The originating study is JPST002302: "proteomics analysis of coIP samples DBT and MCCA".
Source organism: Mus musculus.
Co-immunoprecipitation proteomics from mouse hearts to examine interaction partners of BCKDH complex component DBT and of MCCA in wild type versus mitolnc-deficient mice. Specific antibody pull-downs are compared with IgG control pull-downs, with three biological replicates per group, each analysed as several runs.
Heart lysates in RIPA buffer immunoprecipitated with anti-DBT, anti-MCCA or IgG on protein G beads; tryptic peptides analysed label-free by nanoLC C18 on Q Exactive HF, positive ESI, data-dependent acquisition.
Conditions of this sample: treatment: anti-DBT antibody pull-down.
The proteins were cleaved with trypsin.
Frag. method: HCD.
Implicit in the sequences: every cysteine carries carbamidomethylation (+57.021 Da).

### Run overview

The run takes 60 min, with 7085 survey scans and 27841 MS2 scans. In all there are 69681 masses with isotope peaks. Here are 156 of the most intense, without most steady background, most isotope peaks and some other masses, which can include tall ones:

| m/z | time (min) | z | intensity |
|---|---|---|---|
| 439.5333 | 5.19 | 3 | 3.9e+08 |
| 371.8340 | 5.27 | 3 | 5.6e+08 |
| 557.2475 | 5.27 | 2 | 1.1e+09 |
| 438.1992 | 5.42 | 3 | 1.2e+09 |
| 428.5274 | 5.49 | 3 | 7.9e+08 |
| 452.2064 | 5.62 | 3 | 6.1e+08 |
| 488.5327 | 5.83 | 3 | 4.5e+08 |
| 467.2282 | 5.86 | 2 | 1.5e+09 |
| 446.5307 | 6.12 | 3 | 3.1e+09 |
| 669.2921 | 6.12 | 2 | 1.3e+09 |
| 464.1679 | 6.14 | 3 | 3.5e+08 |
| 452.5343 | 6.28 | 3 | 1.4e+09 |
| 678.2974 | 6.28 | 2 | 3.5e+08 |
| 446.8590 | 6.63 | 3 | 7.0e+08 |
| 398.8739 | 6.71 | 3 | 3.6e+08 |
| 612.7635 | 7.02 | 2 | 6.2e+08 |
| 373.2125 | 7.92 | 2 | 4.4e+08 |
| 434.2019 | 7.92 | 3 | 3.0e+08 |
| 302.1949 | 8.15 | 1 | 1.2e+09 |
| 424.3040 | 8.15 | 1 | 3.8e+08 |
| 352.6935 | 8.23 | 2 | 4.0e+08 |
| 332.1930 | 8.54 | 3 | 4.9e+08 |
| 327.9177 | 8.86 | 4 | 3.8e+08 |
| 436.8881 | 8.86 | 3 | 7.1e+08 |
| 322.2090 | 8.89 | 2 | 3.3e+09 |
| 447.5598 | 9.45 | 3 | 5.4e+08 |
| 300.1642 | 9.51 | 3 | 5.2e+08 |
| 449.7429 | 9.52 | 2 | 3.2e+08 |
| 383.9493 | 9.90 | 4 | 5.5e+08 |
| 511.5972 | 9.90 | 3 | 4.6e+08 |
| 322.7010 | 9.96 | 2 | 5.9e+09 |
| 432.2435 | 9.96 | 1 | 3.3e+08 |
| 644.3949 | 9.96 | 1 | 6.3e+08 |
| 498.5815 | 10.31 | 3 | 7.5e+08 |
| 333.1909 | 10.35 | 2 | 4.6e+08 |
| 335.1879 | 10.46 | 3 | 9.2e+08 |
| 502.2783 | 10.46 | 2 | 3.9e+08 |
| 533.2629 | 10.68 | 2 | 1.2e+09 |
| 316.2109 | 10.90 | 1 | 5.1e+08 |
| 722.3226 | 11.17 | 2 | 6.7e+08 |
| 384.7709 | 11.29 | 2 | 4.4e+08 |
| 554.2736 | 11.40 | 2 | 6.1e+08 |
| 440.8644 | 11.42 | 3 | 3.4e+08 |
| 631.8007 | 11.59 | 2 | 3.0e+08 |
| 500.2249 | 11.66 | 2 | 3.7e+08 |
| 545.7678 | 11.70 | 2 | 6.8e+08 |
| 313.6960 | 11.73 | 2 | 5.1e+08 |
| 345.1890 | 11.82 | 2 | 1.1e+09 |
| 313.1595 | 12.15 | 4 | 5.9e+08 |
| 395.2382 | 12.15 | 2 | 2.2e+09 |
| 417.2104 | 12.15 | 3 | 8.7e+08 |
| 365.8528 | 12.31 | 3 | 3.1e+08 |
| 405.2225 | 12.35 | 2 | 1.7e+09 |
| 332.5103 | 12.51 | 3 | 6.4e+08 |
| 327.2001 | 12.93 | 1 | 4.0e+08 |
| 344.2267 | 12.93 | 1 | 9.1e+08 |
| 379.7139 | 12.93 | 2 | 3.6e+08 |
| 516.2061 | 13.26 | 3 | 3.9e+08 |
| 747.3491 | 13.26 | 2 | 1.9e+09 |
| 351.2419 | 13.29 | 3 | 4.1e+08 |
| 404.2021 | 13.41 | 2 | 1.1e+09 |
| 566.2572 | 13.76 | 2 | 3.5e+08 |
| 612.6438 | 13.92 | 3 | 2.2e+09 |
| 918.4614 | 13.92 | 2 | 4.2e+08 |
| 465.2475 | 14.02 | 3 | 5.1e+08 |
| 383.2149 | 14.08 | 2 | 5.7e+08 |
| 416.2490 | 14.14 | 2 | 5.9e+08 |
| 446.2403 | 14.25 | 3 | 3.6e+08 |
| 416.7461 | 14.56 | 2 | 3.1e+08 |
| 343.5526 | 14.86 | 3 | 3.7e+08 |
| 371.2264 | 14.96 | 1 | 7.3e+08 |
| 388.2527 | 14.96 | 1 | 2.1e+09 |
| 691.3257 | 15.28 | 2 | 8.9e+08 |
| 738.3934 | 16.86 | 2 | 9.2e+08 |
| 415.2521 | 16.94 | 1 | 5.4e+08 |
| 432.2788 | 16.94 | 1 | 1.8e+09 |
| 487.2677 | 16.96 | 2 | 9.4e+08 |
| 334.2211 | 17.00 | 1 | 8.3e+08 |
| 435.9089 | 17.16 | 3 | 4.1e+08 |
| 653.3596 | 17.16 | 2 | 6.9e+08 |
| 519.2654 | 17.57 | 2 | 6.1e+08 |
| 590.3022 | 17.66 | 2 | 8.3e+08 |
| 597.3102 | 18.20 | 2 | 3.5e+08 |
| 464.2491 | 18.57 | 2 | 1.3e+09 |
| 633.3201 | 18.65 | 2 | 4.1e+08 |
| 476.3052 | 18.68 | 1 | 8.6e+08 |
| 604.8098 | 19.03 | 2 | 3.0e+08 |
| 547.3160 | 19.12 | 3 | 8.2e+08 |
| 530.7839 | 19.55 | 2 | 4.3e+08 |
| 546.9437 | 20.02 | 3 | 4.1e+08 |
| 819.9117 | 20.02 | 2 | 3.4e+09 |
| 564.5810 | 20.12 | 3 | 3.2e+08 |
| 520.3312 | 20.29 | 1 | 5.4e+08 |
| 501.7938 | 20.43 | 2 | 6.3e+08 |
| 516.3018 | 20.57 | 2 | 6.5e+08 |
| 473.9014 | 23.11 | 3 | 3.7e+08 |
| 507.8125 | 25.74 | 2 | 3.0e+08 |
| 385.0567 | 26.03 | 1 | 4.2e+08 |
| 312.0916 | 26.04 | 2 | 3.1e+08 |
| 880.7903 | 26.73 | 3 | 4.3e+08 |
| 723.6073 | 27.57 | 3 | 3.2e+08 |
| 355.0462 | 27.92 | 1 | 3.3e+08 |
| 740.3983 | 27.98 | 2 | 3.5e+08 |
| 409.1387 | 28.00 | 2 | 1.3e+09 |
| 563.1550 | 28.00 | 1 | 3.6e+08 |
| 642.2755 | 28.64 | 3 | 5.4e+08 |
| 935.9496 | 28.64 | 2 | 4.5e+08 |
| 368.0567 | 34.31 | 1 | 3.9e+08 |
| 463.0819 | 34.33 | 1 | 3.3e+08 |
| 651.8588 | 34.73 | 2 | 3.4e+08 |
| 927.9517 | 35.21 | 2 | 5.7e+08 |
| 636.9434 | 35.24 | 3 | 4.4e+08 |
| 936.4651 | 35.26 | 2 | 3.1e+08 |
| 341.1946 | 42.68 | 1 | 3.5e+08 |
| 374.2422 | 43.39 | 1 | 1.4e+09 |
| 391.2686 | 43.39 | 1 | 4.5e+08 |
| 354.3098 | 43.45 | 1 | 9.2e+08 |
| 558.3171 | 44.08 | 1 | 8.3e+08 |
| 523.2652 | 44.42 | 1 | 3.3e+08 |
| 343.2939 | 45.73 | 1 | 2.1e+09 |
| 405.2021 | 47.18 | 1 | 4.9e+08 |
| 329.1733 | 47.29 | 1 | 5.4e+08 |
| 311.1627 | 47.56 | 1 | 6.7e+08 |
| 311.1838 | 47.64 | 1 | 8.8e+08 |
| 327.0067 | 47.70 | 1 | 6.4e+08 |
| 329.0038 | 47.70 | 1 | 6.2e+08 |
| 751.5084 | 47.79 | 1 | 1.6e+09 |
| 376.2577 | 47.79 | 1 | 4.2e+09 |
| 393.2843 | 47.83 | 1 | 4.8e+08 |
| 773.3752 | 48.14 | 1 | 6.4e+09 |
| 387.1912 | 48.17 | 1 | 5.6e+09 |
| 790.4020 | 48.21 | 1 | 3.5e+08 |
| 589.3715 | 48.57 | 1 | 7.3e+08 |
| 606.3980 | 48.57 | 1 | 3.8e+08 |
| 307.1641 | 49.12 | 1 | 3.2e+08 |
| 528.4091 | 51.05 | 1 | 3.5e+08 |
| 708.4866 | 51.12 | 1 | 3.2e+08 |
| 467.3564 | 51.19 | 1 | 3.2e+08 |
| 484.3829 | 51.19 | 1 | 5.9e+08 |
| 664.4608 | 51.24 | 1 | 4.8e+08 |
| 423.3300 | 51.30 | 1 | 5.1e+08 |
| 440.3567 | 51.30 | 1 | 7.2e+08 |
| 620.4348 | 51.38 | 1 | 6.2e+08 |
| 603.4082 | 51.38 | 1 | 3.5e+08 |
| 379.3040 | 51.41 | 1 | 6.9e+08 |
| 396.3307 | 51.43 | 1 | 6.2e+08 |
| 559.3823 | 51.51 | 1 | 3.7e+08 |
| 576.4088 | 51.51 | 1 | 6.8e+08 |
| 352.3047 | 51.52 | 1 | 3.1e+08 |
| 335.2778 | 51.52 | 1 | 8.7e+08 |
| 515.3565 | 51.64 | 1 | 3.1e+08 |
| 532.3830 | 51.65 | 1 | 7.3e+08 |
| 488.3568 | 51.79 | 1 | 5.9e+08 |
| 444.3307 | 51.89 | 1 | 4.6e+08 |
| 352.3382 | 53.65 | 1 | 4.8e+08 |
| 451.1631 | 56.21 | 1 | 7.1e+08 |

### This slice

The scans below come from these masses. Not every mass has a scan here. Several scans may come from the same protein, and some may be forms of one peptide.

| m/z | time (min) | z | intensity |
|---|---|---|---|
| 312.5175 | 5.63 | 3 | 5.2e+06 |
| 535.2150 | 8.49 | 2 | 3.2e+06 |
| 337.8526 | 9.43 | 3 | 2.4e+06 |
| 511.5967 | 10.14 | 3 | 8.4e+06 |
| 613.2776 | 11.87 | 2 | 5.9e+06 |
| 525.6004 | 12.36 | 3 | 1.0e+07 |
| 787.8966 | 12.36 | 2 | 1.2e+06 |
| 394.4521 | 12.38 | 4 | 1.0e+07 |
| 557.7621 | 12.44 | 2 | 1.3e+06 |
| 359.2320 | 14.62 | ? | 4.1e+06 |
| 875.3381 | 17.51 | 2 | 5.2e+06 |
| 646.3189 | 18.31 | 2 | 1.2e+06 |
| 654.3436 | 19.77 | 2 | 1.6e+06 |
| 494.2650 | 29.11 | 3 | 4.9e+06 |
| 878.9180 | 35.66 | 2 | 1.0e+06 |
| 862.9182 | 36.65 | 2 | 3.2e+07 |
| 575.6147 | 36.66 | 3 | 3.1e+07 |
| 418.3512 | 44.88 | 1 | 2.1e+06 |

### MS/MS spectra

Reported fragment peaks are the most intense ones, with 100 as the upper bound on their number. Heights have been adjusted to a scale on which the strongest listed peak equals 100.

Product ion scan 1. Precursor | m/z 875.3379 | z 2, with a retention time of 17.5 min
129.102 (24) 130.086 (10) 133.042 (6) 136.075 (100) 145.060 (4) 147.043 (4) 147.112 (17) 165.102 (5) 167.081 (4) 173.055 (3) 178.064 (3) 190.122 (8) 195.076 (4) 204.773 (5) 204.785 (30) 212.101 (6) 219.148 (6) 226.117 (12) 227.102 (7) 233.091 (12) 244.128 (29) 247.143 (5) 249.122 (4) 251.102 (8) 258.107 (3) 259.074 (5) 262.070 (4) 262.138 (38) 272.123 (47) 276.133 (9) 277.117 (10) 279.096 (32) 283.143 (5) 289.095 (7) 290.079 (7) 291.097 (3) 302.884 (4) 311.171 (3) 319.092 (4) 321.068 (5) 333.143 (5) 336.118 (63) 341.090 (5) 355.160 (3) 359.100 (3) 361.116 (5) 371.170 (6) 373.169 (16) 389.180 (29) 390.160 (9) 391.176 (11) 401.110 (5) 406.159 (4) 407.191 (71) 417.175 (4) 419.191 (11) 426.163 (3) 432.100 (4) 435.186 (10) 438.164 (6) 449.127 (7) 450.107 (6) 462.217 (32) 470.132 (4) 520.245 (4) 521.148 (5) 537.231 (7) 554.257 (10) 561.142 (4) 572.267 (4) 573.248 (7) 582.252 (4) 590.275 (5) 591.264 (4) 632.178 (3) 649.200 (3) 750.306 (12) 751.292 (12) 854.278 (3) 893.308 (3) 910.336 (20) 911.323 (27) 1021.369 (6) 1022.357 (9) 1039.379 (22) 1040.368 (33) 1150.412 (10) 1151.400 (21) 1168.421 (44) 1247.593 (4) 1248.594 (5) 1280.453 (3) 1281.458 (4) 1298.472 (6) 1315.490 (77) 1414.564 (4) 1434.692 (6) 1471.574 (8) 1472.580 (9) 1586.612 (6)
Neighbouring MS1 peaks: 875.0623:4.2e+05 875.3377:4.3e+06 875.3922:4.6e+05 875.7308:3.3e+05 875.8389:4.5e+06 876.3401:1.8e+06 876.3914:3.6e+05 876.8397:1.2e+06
Putative peptide: YN(+0.98)GVFQ(+0.98)ECCQAEDK [98%]
Peak annotations:
ion	m/z
y1	147.112
y2	262.138
y4	462.217
y5	590.275
y6	750.306
y7	910.336
y8	1039.379
y9	1168.421
y10	1315.490
y11	1414.564
y12	1471.574
y13	1586.612
b2	279.096
b3	336.118
b4	435.186
b5	582.252
y1-18	129.102
y1-17	130.086
y2-18	244.128
y3-18	373.169
y5-18	572.267
y5-17	573.248
y7-17	893.308
y8-18	1021.369
y8-17	1022.357
y9-18	1150.412
y9-17	1151.400
y10-17	1298.472
b2-17	262.070
b3-17	319.092
b4-18	417.175
a2	251.102
a4	407.191
a5	554.257
N(+0.98)G-28 internal	145.060
N(+0.98)G internal	173.055
VF-28 internal	219.148
VF internal	247.143
FQ(+0.98)-28 internal	249.122
N(+0.98)GV internal	272.123
FQ(+0.98) internal	277.117
CQ internal	289.095
EC internal	290.079
CC internal	321.068
FQ(+0.98)E internal	406.159
N(+0.98)GVF internal	419.191
ECC-18 internal	432.100
CCQ internal	449.127
ECC internal	450.107
imm C(cam)	133.042
imm Y	136.075
y12+i	1472.580

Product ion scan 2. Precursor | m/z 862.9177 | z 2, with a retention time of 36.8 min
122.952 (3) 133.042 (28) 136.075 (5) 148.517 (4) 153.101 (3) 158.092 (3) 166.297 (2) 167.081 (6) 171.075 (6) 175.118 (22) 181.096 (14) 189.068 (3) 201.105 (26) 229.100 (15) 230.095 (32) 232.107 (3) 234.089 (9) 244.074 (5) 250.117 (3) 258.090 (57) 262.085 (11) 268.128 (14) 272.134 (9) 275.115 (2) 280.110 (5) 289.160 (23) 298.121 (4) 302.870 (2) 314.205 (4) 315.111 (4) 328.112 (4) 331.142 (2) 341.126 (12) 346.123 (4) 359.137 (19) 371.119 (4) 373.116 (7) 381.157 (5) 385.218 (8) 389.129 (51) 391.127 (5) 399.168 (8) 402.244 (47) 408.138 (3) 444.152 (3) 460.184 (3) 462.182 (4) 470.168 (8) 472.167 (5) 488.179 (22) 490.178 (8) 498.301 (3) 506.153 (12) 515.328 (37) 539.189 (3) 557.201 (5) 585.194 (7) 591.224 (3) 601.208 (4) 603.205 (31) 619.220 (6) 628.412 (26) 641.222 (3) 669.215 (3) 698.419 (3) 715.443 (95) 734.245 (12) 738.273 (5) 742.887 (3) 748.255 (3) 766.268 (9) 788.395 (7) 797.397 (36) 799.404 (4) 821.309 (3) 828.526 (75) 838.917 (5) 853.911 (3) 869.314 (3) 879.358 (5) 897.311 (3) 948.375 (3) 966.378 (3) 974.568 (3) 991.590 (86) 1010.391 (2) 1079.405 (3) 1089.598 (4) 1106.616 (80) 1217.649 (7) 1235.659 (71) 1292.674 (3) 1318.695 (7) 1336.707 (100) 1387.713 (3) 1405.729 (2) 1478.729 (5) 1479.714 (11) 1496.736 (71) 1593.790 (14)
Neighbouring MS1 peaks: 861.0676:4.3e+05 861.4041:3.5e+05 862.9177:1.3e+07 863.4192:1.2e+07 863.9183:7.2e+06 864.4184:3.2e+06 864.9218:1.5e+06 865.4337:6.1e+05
Putative peptide: MPCTEDYLSLILNR [99%]
Peak annotations:
ion	m/z
y1	175.118
y2	289.160
y3	402.244
y4	515.328
y5	628.412
y6	715.443
y7	828.526
y8	991.590
y9	1106.616
y10	1235.659
y11	1336.707
y12	1496.736
y13	1593.790
y13^2	797.397
b2	229.100
b3	389.129
b4	490.178
b5	619.220
b6	734.245
b7	897.311
b8	1010.391
y1-17	158.092
y2-17	272.134
y3-17	385.218
y4-17	498.301
y6-17	698.419
y8-17	974.568
y9-17	1089.598
y10-18	1217.649
y11-18	1318.695
y12-18	1478.729
y12-17	1479.714
y13-18^2	788.395
b3-18	371.119
b4-18	472.167
b5-18	601.208
b9-18	1079.405
a2	201.105
a4	462.182
a5	591.224
a7	869.314
precursor-18^2	853.911
PC-28 internal	230.095
CT-28 internal	234.089
CT-18 internal	244.074
PC internal	258.090
CT internal	262.085
LSL internal	314.205
TED-18 internal	328.112
PCT-18 internal	341.126
TED internal	346.123
PCT internal	359.137
CTE-18 internal	373.116
CTE internal	391.127
EDY internal	408.138
PCTE internal	488.179
CTED internal	506.153
PCTED internal	603.205
PCTEDY internal	766.268
imm C(cam)	133.042
imm Y	136.075

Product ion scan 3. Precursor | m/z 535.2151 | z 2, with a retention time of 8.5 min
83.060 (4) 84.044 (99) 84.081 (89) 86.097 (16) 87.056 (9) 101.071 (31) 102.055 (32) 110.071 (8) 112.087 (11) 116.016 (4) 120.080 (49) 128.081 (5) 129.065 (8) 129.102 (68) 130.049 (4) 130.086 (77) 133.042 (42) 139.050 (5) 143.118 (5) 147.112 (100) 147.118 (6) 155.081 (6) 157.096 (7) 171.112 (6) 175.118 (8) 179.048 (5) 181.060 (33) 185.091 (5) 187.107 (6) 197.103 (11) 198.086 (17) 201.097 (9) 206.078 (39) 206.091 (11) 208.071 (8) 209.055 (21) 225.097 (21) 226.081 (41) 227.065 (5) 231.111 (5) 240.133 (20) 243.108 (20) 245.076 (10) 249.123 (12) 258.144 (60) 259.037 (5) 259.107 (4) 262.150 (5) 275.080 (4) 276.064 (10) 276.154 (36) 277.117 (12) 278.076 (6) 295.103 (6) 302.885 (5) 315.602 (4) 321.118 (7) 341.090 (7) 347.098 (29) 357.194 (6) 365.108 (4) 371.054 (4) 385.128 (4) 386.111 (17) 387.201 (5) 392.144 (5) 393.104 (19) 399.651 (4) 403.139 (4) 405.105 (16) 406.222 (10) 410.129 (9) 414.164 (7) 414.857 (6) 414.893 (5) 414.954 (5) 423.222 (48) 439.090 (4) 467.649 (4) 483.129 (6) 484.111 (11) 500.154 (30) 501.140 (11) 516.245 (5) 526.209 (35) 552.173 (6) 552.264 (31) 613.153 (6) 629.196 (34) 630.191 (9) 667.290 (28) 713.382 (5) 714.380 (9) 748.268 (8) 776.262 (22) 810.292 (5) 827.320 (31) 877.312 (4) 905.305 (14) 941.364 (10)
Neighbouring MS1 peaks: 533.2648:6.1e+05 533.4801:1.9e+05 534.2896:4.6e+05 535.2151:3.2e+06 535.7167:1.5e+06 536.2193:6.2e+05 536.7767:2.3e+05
Putative peptide: QNCDQ(+0.98)FEK [99%]
Peak annotations:
ion	m/z
y1	147.112
y2	276.154
y3	423.222
y4	552.264
y5	667.290
y6	827.320
y6^2	414.164
y7	941.364
b2	243.108
b3	403.139
y1-18	129.102
y1-17	130.086
y2-18	258.144
y6-17	810.292
b2-18	225.097
b2-17	226.081
b3-18	385.128
b3-17	386.111
b4-18	500.154
b4-17	501.140
b5-18	629.196
b6-18	776.262
b7-18	905.305
a1	101.071
precursor-18^2	526.209
DQ(+0.98) internal	245.076
Q(+0.98)F-28 internal	249.123
NC internal	275.080
CD internal	276.064
Q(+0.98)F internal	277.117
DQ(+0.98)F internal	392.144
CDQ(+0.98) internal	405.105
CDQ(+0.98)F internal	552.173
imm E-18	84.044
imm K-17	84.081
imm N	87.056
imm E	102.055
imm F	120.080
imm C(cam)	133.042

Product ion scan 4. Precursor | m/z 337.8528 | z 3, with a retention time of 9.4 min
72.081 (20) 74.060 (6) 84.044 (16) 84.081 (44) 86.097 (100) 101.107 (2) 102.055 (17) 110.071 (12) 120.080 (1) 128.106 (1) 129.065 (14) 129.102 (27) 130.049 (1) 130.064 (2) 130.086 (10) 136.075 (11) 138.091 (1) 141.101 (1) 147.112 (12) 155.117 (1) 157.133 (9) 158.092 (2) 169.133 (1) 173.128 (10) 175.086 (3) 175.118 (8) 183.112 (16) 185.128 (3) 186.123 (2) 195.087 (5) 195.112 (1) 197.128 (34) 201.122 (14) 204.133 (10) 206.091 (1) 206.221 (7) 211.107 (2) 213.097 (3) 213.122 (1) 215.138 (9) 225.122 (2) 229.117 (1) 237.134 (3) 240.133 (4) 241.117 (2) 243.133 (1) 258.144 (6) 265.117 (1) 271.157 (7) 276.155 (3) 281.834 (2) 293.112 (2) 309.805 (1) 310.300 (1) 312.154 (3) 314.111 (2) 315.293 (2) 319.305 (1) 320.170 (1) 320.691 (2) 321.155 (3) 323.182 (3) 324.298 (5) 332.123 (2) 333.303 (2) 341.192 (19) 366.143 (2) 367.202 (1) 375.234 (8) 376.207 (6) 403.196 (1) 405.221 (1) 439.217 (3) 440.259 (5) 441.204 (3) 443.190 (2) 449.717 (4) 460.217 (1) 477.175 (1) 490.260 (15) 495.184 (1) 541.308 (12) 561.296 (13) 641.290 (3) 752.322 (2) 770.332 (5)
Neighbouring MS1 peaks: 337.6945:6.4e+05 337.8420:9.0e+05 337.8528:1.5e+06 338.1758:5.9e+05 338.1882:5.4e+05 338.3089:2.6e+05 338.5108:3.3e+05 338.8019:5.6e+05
Putative peptide: EIEVTVHGK [99%]
Peak annotations:
ion	m/z
y1	147.112
y1^2	74.060
y2	204.133
y3	341.192
y4	440.259
y5	541.308
y5^2	271.157
y6^2	320.691
b2	243.133
y1-18	129.102
y1-17	130.086
y2-18	186.123
y3-18	323.182
y7-18^2	376.207
b2-18	225.122
a1	102.055
a2	215.138
VT-28 internal	173.128
VT-18 internal	183.112
HG internal	195.087
VT internal	201.122
EV-18 internal	211.107
EV internal	229.117
VH internal	237.134
imm V	72.081
imm E-18	84.044
imm K-17	84.081
imm L/I	86.097
imm K	101.107
imm H	110.071

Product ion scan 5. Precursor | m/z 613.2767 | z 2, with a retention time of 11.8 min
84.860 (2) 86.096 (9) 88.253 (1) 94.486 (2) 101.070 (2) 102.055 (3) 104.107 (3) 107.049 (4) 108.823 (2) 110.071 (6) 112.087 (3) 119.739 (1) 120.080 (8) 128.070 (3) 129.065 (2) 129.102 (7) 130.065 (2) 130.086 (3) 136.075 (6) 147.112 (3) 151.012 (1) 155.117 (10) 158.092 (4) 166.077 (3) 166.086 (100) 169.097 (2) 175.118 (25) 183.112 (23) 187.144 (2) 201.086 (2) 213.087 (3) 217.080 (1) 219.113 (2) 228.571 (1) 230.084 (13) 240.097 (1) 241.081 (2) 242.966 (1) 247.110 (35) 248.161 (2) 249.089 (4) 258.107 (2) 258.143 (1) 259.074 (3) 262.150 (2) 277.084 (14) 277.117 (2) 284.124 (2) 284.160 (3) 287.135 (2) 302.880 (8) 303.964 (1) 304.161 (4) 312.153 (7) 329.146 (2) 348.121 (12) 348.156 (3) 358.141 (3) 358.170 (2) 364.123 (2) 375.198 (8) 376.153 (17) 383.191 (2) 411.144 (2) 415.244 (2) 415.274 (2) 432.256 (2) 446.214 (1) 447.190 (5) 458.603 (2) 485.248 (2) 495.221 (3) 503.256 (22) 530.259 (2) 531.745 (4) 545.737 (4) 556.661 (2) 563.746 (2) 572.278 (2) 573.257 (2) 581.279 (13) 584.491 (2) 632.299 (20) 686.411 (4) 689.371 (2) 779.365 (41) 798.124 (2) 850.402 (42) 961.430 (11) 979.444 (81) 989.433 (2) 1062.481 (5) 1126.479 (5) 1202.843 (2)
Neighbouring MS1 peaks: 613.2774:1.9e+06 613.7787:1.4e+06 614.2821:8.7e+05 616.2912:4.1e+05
Putative peptide: VM(+15.99)EAFEQAER [99%]
Peak annotations:
ion	m/z
y1	175.118
y2	304.161
y3	375.198
y4	503.256
y5	632.299
y6	779.365
y7	850.402
y8	979.444
y9	1126.479
y9^2	563.746
b2	247.110
b3	376.153
b4	447.190
y1-17	158.092
y2-17	287.135
y3-17	358.170
y4-18	485.248
y8-18	961.430
y9-64	1062.481
y9-64^2	531.745
b2-64	183.112
b3-64	312.153
b3-18	358.141
b4-64	383.191
b5-64	530.259
a2	219.113
a3	348.156
precursor-64^2	581.279
EA internal	201.086
EQ-18 internal	240.097
M(+15.99)E-28 internal	249.089
EQ internal	258.107
M(+15.99)E-18 internal	259.074
M(+15.99)E internal	277.084
FE internal	277.117
EQA internal	329.146
M(+15.99)EA internal	348.121
imm Q	101.070
imm E	102.055
imm R-17	112.087
imm F	120.080

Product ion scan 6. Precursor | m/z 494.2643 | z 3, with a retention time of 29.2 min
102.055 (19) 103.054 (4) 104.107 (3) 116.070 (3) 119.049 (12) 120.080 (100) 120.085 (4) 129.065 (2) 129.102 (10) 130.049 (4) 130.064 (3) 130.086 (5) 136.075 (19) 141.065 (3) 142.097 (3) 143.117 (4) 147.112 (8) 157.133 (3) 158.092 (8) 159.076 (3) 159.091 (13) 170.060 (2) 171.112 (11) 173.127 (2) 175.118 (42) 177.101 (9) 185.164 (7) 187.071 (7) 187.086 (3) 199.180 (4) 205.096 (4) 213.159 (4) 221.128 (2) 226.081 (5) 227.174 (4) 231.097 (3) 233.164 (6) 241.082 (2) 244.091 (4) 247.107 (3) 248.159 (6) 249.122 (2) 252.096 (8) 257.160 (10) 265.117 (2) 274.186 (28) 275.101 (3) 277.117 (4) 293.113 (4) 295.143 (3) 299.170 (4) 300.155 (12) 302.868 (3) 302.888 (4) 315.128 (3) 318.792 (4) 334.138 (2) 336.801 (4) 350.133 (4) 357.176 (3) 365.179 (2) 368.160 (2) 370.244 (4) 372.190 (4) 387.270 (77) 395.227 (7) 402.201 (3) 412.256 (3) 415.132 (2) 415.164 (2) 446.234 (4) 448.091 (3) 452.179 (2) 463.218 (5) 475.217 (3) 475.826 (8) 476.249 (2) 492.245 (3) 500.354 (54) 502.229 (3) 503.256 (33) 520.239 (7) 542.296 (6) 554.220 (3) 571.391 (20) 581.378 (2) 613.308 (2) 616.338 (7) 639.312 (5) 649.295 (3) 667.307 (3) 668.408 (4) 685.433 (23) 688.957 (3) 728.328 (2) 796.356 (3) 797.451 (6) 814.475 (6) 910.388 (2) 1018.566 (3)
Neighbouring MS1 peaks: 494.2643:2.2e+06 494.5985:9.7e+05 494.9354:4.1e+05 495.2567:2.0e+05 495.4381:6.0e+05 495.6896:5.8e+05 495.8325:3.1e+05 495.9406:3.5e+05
Putative peptide: LGEYGFQ(+0.98)NAILVR [50%]; or LGEYGFQ(+0.98)NALIVR [50%]
Peak annotations, assuming the first:
ion	m/z
y1	175.118
y2	274.186
y3	387.270
y4	500.354
y5	571.391
y6	685.433
y7	814.475
y9	1018.566
b2	171.112
b3	300.155
b4	463.218
b5	520.239
b6	667.307
b7	796.356
b8	910.388
y1-17	158.092
y2-17	257.160
y3-17	370.244
y6-17	668.408
y7-17	797.451
b5-18	502.229
b6-18	649.295
a2	143.117
a5	492.245
a6	639.312
GE-28 internal	159.076
GF-28 internal	177.101
LV-28 internal	185.164
GE internal	187.071
IL-28 internal	199.180
GF internal	205.096
LV internal	213.159
IL internal	227.174
Q(+0.98)N internal	244.091
FQ(+0.98)-28 internal	249.122
EY-28 internal	265.117
EY-18 internal	275.101
FQ(+0.98) internal	277.117
EY internal	293.113
NAI internal	299.170
Q(+0.98)NA internal	315.128
GFQ(+0.98) internal	334.138
GEY internal	350.133
YGF internal	368.160
NAIL internal	412.256
imm E	102.055
imm F	120.080
imm Y	136.075

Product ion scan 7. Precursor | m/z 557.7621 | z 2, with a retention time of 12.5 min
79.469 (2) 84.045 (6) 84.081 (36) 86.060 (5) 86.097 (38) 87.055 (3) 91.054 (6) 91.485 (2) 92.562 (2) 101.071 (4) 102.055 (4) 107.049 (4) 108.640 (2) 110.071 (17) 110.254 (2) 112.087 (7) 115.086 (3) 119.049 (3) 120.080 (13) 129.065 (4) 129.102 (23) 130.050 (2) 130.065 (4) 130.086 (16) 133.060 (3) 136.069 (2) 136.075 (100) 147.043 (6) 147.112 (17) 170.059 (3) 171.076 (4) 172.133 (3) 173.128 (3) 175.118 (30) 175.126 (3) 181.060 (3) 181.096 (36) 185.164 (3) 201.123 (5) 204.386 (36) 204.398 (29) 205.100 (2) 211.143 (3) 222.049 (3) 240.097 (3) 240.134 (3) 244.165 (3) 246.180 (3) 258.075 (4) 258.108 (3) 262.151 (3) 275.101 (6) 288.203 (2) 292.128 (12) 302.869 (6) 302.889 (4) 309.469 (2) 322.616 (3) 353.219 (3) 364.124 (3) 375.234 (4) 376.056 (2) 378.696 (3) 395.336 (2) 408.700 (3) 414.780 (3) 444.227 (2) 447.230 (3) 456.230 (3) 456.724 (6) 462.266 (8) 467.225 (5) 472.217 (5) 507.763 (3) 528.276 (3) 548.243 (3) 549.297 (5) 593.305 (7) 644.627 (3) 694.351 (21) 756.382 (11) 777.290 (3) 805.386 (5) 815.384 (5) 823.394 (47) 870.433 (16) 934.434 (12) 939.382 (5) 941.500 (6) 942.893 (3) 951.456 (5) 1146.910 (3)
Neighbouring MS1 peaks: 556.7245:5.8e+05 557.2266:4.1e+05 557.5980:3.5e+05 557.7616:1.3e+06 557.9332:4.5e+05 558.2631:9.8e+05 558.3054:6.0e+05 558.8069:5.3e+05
Putative peptide: YQETMSSIR [99%]
Peak annotations:
ion	m/z
y1	175.118
y2	288.203
y3	375.234
y4	462.266
y5	593.305
y6	694.351
y7	823.394
y8	951.456
b2	292.128
y7-18	805.386
y8-17	934.434
y8-18^2	467.225
b2-17	275.101
imm E-18	84.045
imm L/I	86.097
imm Q	101.071
imm E	102.055
imm R-17	112.087
imm Y	136.075

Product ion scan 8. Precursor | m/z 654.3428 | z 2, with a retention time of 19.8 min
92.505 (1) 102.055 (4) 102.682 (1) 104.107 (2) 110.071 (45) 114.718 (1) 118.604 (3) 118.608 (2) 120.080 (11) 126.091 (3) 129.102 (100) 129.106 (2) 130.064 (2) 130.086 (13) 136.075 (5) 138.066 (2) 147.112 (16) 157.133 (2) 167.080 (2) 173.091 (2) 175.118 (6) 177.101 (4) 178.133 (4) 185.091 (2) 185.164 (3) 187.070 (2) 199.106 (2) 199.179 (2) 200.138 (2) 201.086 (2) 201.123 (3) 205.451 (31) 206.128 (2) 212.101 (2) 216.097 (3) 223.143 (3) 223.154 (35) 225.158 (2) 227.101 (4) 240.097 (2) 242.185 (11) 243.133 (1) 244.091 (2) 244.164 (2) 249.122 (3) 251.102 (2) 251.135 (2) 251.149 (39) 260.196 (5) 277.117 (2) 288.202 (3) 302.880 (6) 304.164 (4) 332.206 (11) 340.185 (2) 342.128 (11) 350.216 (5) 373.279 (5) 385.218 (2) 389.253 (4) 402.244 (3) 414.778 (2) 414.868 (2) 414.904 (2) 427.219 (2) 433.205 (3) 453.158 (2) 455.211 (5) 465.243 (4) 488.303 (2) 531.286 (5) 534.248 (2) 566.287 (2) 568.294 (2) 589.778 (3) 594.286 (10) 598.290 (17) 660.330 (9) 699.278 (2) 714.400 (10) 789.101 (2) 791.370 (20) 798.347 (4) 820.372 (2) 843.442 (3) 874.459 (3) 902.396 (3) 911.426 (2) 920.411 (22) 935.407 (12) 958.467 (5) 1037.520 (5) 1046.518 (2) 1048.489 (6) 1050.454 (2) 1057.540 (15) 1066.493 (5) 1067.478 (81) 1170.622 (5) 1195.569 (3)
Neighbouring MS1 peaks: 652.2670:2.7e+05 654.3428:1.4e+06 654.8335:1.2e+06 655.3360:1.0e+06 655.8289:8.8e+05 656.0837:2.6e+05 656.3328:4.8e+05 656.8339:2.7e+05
Putative peptide: HLVDEPQ(+0.98)N(+0.98)LIK [98%]
Peak annotations:
ion	m/z
y1	147.112
y2	260.196
y3	373.279
y4	488.303
y6	714.400
y7	843.442
y8	958.467
y9	1057.540
y10	1170.622
b2	251.149
b3	350.216
b4	465.243
b5	594.286
b7	820.372
b8	935.407
b9	1048.489
y1-18	129.102
y1-17	130.086
y2-18	242.185
b3-18	332.206
a2	223.154
a5	566.287
DEP internal	342.128
PQ(+0.98)N(+0.98)L internal	455.211
PQ(+0.98)N(+0.98)LI internal	568.294
imm E	102.055
imm H	110.071

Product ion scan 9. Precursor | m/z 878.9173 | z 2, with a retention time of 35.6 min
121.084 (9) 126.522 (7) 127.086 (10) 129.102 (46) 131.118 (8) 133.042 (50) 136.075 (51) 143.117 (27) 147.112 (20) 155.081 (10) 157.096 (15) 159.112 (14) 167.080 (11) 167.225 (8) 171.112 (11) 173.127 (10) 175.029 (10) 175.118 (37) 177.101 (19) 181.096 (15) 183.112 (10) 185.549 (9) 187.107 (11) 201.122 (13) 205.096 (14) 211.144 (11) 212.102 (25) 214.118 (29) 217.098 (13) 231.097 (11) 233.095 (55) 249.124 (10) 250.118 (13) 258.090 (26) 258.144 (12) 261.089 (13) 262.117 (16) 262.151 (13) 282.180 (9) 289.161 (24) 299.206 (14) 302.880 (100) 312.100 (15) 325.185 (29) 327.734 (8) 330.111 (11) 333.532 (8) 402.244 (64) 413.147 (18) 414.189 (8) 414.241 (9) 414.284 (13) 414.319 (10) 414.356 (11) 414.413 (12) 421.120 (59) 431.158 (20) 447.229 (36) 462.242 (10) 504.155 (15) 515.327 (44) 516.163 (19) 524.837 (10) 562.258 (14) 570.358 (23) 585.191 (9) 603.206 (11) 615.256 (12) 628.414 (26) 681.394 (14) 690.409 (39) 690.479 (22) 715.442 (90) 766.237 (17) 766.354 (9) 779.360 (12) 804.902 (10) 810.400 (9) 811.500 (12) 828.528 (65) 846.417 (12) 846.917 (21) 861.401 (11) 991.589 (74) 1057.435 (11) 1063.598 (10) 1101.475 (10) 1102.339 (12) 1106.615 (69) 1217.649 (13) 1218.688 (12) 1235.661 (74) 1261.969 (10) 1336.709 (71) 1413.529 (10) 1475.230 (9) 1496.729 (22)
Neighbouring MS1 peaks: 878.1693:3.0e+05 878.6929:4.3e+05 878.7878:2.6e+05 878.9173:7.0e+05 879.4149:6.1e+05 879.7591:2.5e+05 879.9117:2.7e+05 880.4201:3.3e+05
Against scan 2, the neutral mass is about 32.00 Da heavier. The peaks in common include scan 2's y5, y6, y7, y8, y9, y10, y11 and y12. Moved by the same mass: scan 2's b3 to 421.120, b6 to 766.237.
Putative peptide: M(+15.99)P(+15.99)CTEDYLSLILNR [90%]
Peak annotations:
ion	m/z
y1	175.118
y2	289.161
y3	402.244
y4	515.327
y5	628.414
y6	715.442
y7	828.528
y8	991.589
y9	1106.615
y10	1235.661
y11	1336.709
y12	1496.729
b2	261.089
b3	421.120
b6	766.237
y7-17	811.500
y10-18	1217.649
b4-18	504.155
a2	233.095
precursor-64^2	846.917
LS-28 internal	173.127
LS-18 internal	183.112
LS internal	201.122
TE internal	231.097
imm C(cam)	133.042
imm Y	136.075

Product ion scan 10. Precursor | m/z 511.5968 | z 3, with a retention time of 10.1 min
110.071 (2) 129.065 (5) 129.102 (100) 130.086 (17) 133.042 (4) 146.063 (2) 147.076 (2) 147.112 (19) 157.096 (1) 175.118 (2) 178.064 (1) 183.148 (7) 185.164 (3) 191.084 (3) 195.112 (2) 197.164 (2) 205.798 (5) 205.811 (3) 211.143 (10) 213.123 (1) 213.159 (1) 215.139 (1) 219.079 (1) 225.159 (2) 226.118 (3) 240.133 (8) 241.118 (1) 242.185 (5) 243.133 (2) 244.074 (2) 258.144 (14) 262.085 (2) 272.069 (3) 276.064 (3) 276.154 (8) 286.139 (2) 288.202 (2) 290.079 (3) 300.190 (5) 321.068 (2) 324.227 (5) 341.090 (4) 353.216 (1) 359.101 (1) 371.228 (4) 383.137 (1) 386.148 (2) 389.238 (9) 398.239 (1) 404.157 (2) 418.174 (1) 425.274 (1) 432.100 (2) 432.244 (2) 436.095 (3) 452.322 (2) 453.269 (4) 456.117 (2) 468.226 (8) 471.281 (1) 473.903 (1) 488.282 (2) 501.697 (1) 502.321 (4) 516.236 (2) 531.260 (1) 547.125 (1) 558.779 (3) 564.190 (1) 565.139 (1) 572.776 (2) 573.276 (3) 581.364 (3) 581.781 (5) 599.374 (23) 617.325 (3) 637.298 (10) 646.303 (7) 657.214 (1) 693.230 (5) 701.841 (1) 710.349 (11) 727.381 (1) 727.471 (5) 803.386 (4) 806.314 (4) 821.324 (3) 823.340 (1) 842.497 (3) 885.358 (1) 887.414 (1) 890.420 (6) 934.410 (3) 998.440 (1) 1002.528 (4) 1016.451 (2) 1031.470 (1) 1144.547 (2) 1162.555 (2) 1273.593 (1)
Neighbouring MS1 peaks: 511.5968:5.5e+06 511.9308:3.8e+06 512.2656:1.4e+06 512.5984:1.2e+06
Putative peptide: LKECCDKPLLEK [99%]
Peak annotations:
ion	m/z
y1	147.112
y2	276.154
y3	389.238
y4	502.321
y5	599.374
y5^2	300.190
y6	727.471
y7	842.497
y8	1002.528
y9	1162.555
y9^2	581.781
y10^2	646.303
y11^2	710.349
y11^3	473.903
b2	242.185
b3	371.228
b4	531.260
b6	806.314
b7	934.410
b8	1031.470
b8^2	516.236
b9	1144.547
b9^2	572.776
y1-18	129.102
y1-17	130.086
y2-18	258.144
y5-18	581.364
y10-18	1273.593
y10-18^2	637.298
y11-17^2	701.841
b2-17	225.159
b3-18	353.216
PLL internal	324.227
CDK internal	404.157
KEC internal	418.174
CCD internal	436.095
KPLL internal	452.322
PLLE internal	453.269
CCDK internal	564.190
ECCD internal	565.139
imm C(cam)	133.042

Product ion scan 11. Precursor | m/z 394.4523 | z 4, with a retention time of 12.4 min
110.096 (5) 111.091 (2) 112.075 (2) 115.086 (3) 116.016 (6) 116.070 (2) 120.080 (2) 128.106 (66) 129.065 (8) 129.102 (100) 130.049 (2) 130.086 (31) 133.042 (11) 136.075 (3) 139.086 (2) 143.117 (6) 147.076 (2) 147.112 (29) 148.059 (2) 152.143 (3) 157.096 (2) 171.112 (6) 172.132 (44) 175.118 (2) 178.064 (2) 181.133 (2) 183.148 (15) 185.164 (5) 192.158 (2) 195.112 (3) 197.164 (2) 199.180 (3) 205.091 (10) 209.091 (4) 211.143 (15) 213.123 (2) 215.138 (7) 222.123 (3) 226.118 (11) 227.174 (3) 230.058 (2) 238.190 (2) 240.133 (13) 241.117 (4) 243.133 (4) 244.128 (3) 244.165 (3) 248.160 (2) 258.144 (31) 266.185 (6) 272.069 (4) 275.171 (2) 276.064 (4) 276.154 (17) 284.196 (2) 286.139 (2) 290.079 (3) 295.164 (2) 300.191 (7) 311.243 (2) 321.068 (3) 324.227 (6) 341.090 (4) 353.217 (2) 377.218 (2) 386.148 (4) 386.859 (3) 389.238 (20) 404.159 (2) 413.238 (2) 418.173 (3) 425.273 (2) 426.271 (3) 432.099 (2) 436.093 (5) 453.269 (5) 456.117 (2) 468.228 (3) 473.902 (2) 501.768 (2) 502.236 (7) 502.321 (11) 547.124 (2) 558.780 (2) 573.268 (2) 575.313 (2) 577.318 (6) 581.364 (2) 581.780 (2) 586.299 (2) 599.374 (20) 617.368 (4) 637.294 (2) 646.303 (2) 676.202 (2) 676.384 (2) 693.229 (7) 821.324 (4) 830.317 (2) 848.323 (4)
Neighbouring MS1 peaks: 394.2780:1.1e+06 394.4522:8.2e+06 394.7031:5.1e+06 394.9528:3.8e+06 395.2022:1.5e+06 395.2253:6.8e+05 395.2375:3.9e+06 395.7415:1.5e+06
Relative to scan 10, the neutral mass is about 42.01 Da heavier. The peaks in common include scan 10's y2, y3, y4, y5, y5^2, y9^2, y10^2 and y11^3. Shifted by that mass: scan 10's b2 to 284.196, b3 to 413.238, b4 to 573.268, b6 to 848.323.
Putative peptide: (+42.01)-LKECCDKPLLEK [85%]; or LK(+42.01)ECCDKPLLEK [10%]
Peak annotations, assuming the first:
ion	m/z
y1	147.112
y2	276.154
y3	389.238
y4	502.321
y5	599.374
y5^2	300.191
y8^2	501.768
y9^2	581.780
y10^2	646.303
y11^3	473.902
b2	284.196
b3	413.238
b4	573.268
b6	848.323
y1-18	129.102
y1-17	130.086
y2-18	258.144
y5-18	581.364
y10-18^2	637.294
b2-18	266.185
b6-18	830.317
a1	128.106
PLL internal	324.227
CDK internal	404.159
KEC internal	418.173
CCD internal	436.093
PLLE internal	453.269
imm C(cam)	133.042

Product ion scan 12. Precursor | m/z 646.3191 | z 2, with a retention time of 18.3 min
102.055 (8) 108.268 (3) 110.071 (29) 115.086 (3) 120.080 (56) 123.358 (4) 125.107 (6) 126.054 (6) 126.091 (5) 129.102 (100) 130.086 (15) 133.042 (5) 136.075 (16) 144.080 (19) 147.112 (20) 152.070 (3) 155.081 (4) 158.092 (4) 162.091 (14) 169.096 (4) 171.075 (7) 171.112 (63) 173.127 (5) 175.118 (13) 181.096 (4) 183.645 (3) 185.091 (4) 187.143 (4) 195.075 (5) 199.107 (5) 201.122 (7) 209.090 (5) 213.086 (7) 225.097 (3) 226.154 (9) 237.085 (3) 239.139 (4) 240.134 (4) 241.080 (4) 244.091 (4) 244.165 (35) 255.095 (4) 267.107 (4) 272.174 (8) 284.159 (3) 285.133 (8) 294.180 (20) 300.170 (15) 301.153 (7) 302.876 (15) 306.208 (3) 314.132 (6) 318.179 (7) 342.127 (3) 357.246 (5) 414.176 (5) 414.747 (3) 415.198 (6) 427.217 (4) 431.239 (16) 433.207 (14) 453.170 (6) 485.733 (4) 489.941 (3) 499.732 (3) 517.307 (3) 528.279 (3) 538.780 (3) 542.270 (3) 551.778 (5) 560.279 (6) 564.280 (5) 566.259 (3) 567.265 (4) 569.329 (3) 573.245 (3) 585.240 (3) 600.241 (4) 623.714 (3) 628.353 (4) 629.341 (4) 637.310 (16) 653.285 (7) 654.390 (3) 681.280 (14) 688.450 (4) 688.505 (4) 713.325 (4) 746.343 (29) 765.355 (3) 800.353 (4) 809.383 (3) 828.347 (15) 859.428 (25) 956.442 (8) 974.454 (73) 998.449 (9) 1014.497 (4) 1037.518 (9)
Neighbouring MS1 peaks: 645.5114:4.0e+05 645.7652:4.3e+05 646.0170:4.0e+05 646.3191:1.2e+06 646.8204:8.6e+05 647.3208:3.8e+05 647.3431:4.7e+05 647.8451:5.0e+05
Putative peptide: (+42.01)-FKDLGEEHFK [80%]; or FK(+42.01)DLGEEHFK [15%]
Peak annotations, assuming the first:
ion	m/z
y1	147.112
y2	294.180
y3	431.239
y4	560.279
y6	746.343
y7	859.428
y8	974.454
y9^2	551.778
b2	318.179
b3	433.207
b8	998.449
b8^2	499.732
y1-18	129.102
y1-17	130.086
y4-18	542.270
y8-18	956.442
b2-18	300.170
b2-17	301.153
b3-18	415.198
b4-18	528.279
a1	162.091
precursor-18^2	637.310
LG internal	171.112
EH internal	267.107
HF internal	285.133
EHF internal	414.176
GEEH internal	453.170
imm E	102.055
imm H	110.071
imm F	120.080

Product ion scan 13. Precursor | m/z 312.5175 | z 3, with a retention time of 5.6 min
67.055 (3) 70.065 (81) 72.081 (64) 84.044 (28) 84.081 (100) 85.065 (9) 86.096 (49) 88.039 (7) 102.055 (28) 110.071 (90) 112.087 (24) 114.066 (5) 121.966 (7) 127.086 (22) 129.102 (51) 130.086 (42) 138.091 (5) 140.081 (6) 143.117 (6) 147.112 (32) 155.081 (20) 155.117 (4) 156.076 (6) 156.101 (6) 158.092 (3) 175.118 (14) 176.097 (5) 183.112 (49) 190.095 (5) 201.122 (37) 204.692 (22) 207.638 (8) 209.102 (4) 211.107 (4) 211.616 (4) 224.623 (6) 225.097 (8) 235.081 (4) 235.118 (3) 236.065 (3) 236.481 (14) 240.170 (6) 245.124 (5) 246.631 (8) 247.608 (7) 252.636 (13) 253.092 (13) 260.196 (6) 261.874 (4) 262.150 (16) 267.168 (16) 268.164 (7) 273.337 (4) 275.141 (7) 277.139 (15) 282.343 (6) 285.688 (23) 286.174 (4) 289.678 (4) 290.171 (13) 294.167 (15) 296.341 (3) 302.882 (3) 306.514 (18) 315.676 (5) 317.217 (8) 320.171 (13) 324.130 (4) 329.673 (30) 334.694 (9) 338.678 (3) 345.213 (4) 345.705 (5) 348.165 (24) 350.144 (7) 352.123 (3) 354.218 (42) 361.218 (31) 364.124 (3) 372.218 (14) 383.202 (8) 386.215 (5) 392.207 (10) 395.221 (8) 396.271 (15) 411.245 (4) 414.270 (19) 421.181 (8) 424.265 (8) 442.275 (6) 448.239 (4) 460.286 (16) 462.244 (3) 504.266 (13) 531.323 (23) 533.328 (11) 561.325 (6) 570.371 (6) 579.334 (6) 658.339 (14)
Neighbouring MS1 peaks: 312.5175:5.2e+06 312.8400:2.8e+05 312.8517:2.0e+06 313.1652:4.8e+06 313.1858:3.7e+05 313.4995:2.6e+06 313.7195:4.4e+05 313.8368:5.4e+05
Putative peptide: EVHRPGLK [99%]
Peak annotations:
ion	m/z
y1	147.112
y2	260.196
y3	317.217
y4	414.270
y4^2	207.638
y5	570.371
y5^2	285.688
y6^2	354.218
y6^3	236.481
b6^2	338.678
b7^2	395.221
y1-18	129.102
y1-17	130.086
y6-17^2	345.705
b2-18	211.107
b3-18	348.165
b4-18	504.266
b4-18^2	252.636
b6-18	658.339
b6-18^2	329.673
b7-18^2	386.215
a1	102.055
a2	201.122
precursor-18^3	306.514
PG-28 internal	127.086
PG internal	155.081
PGL internal	268.164
HR internal	294.167
RPGL internal	424.265
HRPG internal	448.239
imm P	70.065
imm V	72.081
imm E-18	84.044
imm K-17	84.081
imm L/I	86.096
imm H	110.071
imm R-17	112.087

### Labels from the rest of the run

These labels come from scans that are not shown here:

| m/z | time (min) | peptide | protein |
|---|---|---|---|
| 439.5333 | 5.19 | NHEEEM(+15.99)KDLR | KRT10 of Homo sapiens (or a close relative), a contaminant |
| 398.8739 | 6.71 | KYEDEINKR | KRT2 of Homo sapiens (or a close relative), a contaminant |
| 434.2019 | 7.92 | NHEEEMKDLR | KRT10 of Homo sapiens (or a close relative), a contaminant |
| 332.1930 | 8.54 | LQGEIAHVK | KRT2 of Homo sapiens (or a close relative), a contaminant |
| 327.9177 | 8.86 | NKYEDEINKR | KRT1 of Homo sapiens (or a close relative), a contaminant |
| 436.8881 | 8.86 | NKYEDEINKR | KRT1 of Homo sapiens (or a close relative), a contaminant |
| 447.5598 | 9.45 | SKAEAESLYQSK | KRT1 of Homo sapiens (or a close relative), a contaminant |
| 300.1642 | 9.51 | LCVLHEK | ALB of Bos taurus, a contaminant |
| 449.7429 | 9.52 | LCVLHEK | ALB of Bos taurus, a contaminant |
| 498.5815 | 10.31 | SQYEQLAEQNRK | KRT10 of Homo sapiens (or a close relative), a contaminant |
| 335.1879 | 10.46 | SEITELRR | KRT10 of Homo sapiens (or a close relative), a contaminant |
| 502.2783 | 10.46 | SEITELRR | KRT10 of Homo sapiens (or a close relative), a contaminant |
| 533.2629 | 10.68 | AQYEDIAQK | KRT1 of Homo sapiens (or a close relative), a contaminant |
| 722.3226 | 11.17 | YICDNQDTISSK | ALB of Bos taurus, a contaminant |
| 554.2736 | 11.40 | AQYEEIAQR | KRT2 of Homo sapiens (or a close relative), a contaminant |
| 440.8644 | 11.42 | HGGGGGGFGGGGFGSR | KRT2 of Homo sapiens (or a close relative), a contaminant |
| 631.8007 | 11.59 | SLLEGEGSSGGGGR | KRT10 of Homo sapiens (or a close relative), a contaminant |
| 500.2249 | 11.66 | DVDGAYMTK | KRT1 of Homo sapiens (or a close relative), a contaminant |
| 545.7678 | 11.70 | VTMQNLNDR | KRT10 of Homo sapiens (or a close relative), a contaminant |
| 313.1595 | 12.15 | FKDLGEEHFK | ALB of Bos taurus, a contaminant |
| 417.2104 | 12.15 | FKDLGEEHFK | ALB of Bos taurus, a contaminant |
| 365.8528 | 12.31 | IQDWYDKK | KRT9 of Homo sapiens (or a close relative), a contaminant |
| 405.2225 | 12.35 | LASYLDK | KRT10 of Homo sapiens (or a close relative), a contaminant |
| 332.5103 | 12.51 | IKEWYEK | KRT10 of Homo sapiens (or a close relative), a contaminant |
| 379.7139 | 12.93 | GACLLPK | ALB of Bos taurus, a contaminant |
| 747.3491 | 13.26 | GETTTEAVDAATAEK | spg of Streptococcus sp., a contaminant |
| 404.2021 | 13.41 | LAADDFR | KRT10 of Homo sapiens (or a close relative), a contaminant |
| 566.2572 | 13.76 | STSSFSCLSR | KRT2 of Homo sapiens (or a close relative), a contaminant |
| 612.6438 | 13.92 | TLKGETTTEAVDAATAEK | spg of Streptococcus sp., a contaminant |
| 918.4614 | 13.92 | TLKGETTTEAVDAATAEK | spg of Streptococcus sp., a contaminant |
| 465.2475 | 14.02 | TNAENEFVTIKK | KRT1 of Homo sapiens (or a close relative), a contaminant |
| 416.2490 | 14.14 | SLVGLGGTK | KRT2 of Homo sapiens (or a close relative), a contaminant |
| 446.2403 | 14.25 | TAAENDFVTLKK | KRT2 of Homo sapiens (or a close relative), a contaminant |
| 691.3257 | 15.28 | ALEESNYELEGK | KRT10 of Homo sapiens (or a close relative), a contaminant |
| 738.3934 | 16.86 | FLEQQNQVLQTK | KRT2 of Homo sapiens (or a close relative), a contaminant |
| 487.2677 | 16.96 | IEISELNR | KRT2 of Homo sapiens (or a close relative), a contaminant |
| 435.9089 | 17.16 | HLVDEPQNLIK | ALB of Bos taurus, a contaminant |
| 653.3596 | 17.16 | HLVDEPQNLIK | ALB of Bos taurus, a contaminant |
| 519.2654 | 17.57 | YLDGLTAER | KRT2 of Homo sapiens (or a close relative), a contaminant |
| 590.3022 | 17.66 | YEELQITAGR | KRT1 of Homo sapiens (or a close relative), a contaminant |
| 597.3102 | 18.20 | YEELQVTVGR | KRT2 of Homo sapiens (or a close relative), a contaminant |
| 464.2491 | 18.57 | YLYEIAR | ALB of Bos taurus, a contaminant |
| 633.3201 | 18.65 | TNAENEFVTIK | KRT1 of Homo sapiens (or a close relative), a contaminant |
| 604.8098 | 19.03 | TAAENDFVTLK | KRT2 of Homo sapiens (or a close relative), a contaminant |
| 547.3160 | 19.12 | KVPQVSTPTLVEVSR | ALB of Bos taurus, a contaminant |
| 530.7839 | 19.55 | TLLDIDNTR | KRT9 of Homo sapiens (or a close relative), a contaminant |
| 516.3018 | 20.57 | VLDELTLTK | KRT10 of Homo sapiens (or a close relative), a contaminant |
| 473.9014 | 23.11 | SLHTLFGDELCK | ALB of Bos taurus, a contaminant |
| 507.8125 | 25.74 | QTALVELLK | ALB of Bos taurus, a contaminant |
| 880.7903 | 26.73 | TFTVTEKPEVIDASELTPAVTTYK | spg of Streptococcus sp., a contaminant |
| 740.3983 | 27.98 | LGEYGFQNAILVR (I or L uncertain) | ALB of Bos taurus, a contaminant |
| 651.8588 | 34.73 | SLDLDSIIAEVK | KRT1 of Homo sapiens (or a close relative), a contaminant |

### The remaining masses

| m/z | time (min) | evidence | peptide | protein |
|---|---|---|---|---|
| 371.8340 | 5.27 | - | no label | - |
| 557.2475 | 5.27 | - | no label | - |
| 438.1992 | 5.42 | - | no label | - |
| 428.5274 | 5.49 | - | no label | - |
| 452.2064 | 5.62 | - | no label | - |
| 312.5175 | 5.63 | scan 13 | EVHRPGLK | Rpl3l |
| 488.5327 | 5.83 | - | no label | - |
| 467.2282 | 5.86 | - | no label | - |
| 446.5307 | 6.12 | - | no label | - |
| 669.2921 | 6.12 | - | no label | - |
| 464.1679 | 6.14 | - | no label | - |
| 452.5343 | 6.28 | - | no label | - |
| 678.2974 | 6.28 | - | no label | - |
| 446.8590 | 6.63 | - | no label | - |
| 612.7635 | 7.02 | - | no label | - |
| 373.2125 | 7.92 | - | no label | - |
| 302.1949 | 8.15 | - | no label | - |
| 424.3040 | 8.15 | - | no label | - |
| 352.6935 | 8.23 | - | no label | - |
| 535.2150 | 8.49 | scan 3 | QNCDQ(+0.98)FEK | ALB of Bos taurus, a contaminant |
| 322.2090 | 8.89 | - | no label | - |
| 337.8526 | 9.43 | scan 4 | EIEVTVHGK | Dmd |
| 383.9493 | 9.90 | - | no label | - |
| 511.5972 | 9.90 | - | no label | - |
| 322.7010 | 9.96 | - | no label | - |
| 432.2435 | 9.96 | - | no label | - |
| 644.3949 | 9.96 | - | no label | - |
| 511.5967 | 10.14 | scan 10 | LKECCDKPLLEK | ALB of Bos taurus, a contaminant |
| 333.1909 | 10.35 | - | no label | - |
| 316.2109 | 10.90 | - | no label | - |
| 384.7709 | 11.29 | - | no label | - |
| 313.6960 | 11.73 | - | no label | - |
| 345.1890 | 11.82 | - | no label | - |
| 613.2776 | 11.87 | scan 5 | VM(+15.99)EAFEQAER | Bckdha |
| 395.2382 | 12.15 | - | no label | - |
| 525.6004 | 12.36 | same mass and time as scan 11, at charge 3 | (+42.01)-LKECCDKPLLEK (site uncertain) | ALB of Bos taurus, a contaminant |
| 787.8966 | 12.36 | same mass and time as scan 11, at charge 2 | (+42.01)-LKECCDKPLLEK (site uncertain) | ALB of Bos taurus, a contaminant |
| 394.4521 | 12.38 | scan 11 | (+42.01)-LKECCDKPLLEK (site uncertain) | ALB of Bos taurus, a contaminant |
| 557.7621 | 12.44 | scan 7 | YQETMSSIR | Dmd |
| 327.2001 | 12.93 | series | likely a PEG-type polymer or detergent, in a series 44.026 Da apart in neutral mass | - |
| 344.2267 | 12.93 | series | likely a PEG-type polymer or detergent, in a series 44.026 Da apart in neutral mass | - |
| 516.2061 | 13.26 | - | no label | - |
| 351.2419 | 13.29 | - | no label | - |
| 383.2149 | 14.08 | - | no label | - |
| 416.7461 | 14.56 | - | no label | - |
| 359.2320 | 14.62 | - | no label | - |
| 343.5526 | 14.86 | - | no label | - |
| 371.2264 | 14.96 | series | likely a PEG-type polymer or detergent, in a series 44.026 Da apart in neutral mass | - |
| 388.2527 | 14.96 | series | likely a PEG-type polymer or detergent, in a series 44.026 Da apart in neutral mass | - |
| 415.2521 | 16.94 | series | likely a PEG-type polymer or detergent, in a series 44.026 Da apart in neutral mass | - |
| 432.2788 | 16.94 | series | likely a PEG-type polymer or detergent, in a series 44.026 Da apart in neutral mass | - |
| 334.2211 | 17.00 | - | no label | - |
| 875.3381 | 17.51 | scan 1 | YN(+0.98)GVFQ(+0.98)ECCQAEDK | ALB of Bos taurus, a contaminant |
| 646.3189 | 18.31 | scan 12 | (+42.01)-FKDLGEEHFK (site uncertain) | ALB of Bos taurus, a contaminant |
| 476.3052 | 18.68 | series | likely a PEG-type polymer or detergent, in a series 44.026 Da apart in neutral mass | - |
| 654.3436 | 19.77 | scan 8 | HLVDEPQ(+0.98)N(+0.98)LIK | ALB of Bos taurus, a contaminant |
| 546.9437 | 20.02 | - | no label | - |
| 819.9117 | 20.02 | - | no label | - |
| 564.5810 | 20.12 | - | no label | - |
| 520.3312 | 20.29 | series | likely a PEG-type polymer or detergent, in a series 44.026 Da apart in neutral mass | - |
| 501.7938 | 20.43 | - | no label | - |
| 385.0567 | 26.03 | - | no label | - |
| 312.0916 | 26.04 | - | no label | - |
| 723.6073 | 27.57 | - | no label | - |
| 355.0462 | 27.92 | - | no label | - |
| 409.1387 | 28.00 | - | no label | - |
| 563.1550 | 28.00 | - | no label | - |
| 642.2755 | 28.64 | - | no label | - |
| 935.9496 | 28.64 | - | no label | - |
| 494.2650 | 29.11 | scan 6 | LGEYGFQ(+0.98)NAILVR (I or L uncertain) | ALB of Bos taurus, a contaminant |
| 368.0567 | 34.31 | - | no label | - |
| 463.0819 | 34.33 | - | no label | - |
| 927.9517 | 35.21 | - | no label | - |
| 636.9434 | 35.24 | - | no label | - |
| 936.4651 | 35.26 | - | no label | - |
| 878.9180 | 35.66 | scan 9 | M(+15.99)P(+15.99)CTEDYLSLILNR | ALB of Bos taurus, a contaminant |
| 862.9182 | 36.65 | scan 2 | MPCTEDYLSLILNR | ALB of Bos taurus, a contaminant |
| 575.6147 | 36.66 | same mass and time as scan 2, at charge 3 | MPCTEDYLSLILNR | ALB of Bos taurus, a contaminant |
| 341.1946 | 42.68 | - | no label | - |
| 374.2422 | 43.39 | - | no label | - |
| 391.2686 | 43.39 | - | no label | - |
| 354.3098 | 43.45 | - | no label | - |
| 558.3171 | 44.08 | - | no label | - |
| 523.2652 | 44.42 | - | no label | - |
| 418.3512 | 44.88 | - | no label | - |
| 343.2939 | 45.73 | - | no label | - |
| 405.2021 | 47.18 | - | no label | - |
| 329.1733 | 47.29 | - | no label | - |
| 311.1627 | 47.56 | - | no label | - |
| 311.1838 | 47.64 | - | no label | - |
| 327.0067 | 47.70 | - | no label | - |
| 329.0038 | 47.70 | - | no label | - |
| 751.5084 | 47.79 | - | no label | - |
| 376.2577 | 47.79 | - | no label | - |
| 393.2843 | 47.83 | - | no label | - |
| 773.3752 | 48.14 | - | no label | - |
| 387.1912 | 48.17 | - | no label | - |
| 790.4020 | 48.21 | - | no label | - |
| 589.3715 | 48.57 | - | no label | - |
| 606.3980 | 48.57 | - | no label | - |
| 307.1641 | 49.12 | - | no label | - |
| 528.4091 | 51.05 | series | likely a PEG-type polymer or detergent, in a series 44.026 Da apart in neutral mass | - |
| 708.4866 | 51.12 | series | likely a PEG-type polymer or detergent, in a series 44.026 Da apart in neutral mass | - |
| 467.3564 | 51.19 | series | likely a PEG-type polymer or detergent, in a series 44.026 Da apart in neutral mass | - |
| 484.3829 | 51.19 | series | likely a PEG-type polymer or detergent, in a series 44.026 Da apart in neutral mass | - |
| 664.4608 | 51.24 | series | likely a PEG-type polymer or detergent, in a series 44.026 Da apart in neutral mass | - |
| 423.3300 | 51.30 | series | likely a PEG-type polymer or detergent, in a series 44.026 Da apart in neutral mass | - |
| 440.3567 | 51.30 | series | likely a PEG-type polymer or detergent, in a series 44.026 Da apart in neutral mass | - |
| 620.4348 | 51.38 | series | likely a PEG-type polymer or detergent, in a series 44.026 Da apart in neutral mass | - |
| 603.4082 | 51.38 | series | likely a PEG-type polymer or detergent, in a series 44.026 Da apart in neutral mass | - |
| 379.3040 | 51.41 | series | likely a PEG-type polymer or detergent, in a series 44.026 Da apart in neutral mass | - |
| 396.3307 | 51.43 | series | likely a PEG-type polymer or detergent, in a series 44.026 Da apart in neutral mass | - |
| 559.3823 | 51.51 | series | likely a PEG-type polymer or detergent, in a series 44.026 Da apart in neutral mass | - |
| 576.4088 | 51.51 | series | likely a PEG-type polymer or detergent, in a series 44.026 Da apart in neutral mass | - |
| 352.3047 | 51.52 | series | likely a PEG-type polymer or detergent, in a series 44.026 Da apart in neutral mass | - |
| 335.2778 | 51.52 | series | likely a PEG-type polymer or detergent, in a series 44.026 Da apart in neutral mass | - |
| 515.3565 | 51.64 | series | likely a PEG-type polymer or detergent, in a series 44.026 Da apart in neutral mass | - |
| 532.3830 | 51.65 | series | likely a PEG-type polymer or detergent, in a series 44.026 Da apart in neutral mass | - |
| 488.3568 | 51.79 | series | likely a PEG-type polymer or detergent, in a series 44.026 Da apart in neutral mass | - |
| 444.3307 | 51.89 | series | likely a PEG-type polymer or detergent, in a series 44.026 Da apart in neutral mass | - |
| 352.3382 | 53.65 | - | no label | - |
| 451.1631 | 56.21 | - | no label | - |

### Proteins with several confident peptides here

- Scans 1, 2, 3, 6, 8, 9, 10, 11 and 12: 7 peptides of Albumin (ALB, P02769, Bos taurus), a common contaminant. These scans cover residues 35-44, 184-197, 298-309, 402-433 and 469-482 of its 607 residues.
- Scans 4 and 7: 2 peptides of Dystrophin (Dmd, P11531). These scans cover residues 946-954 and 2360-2368 of its 3678 residues.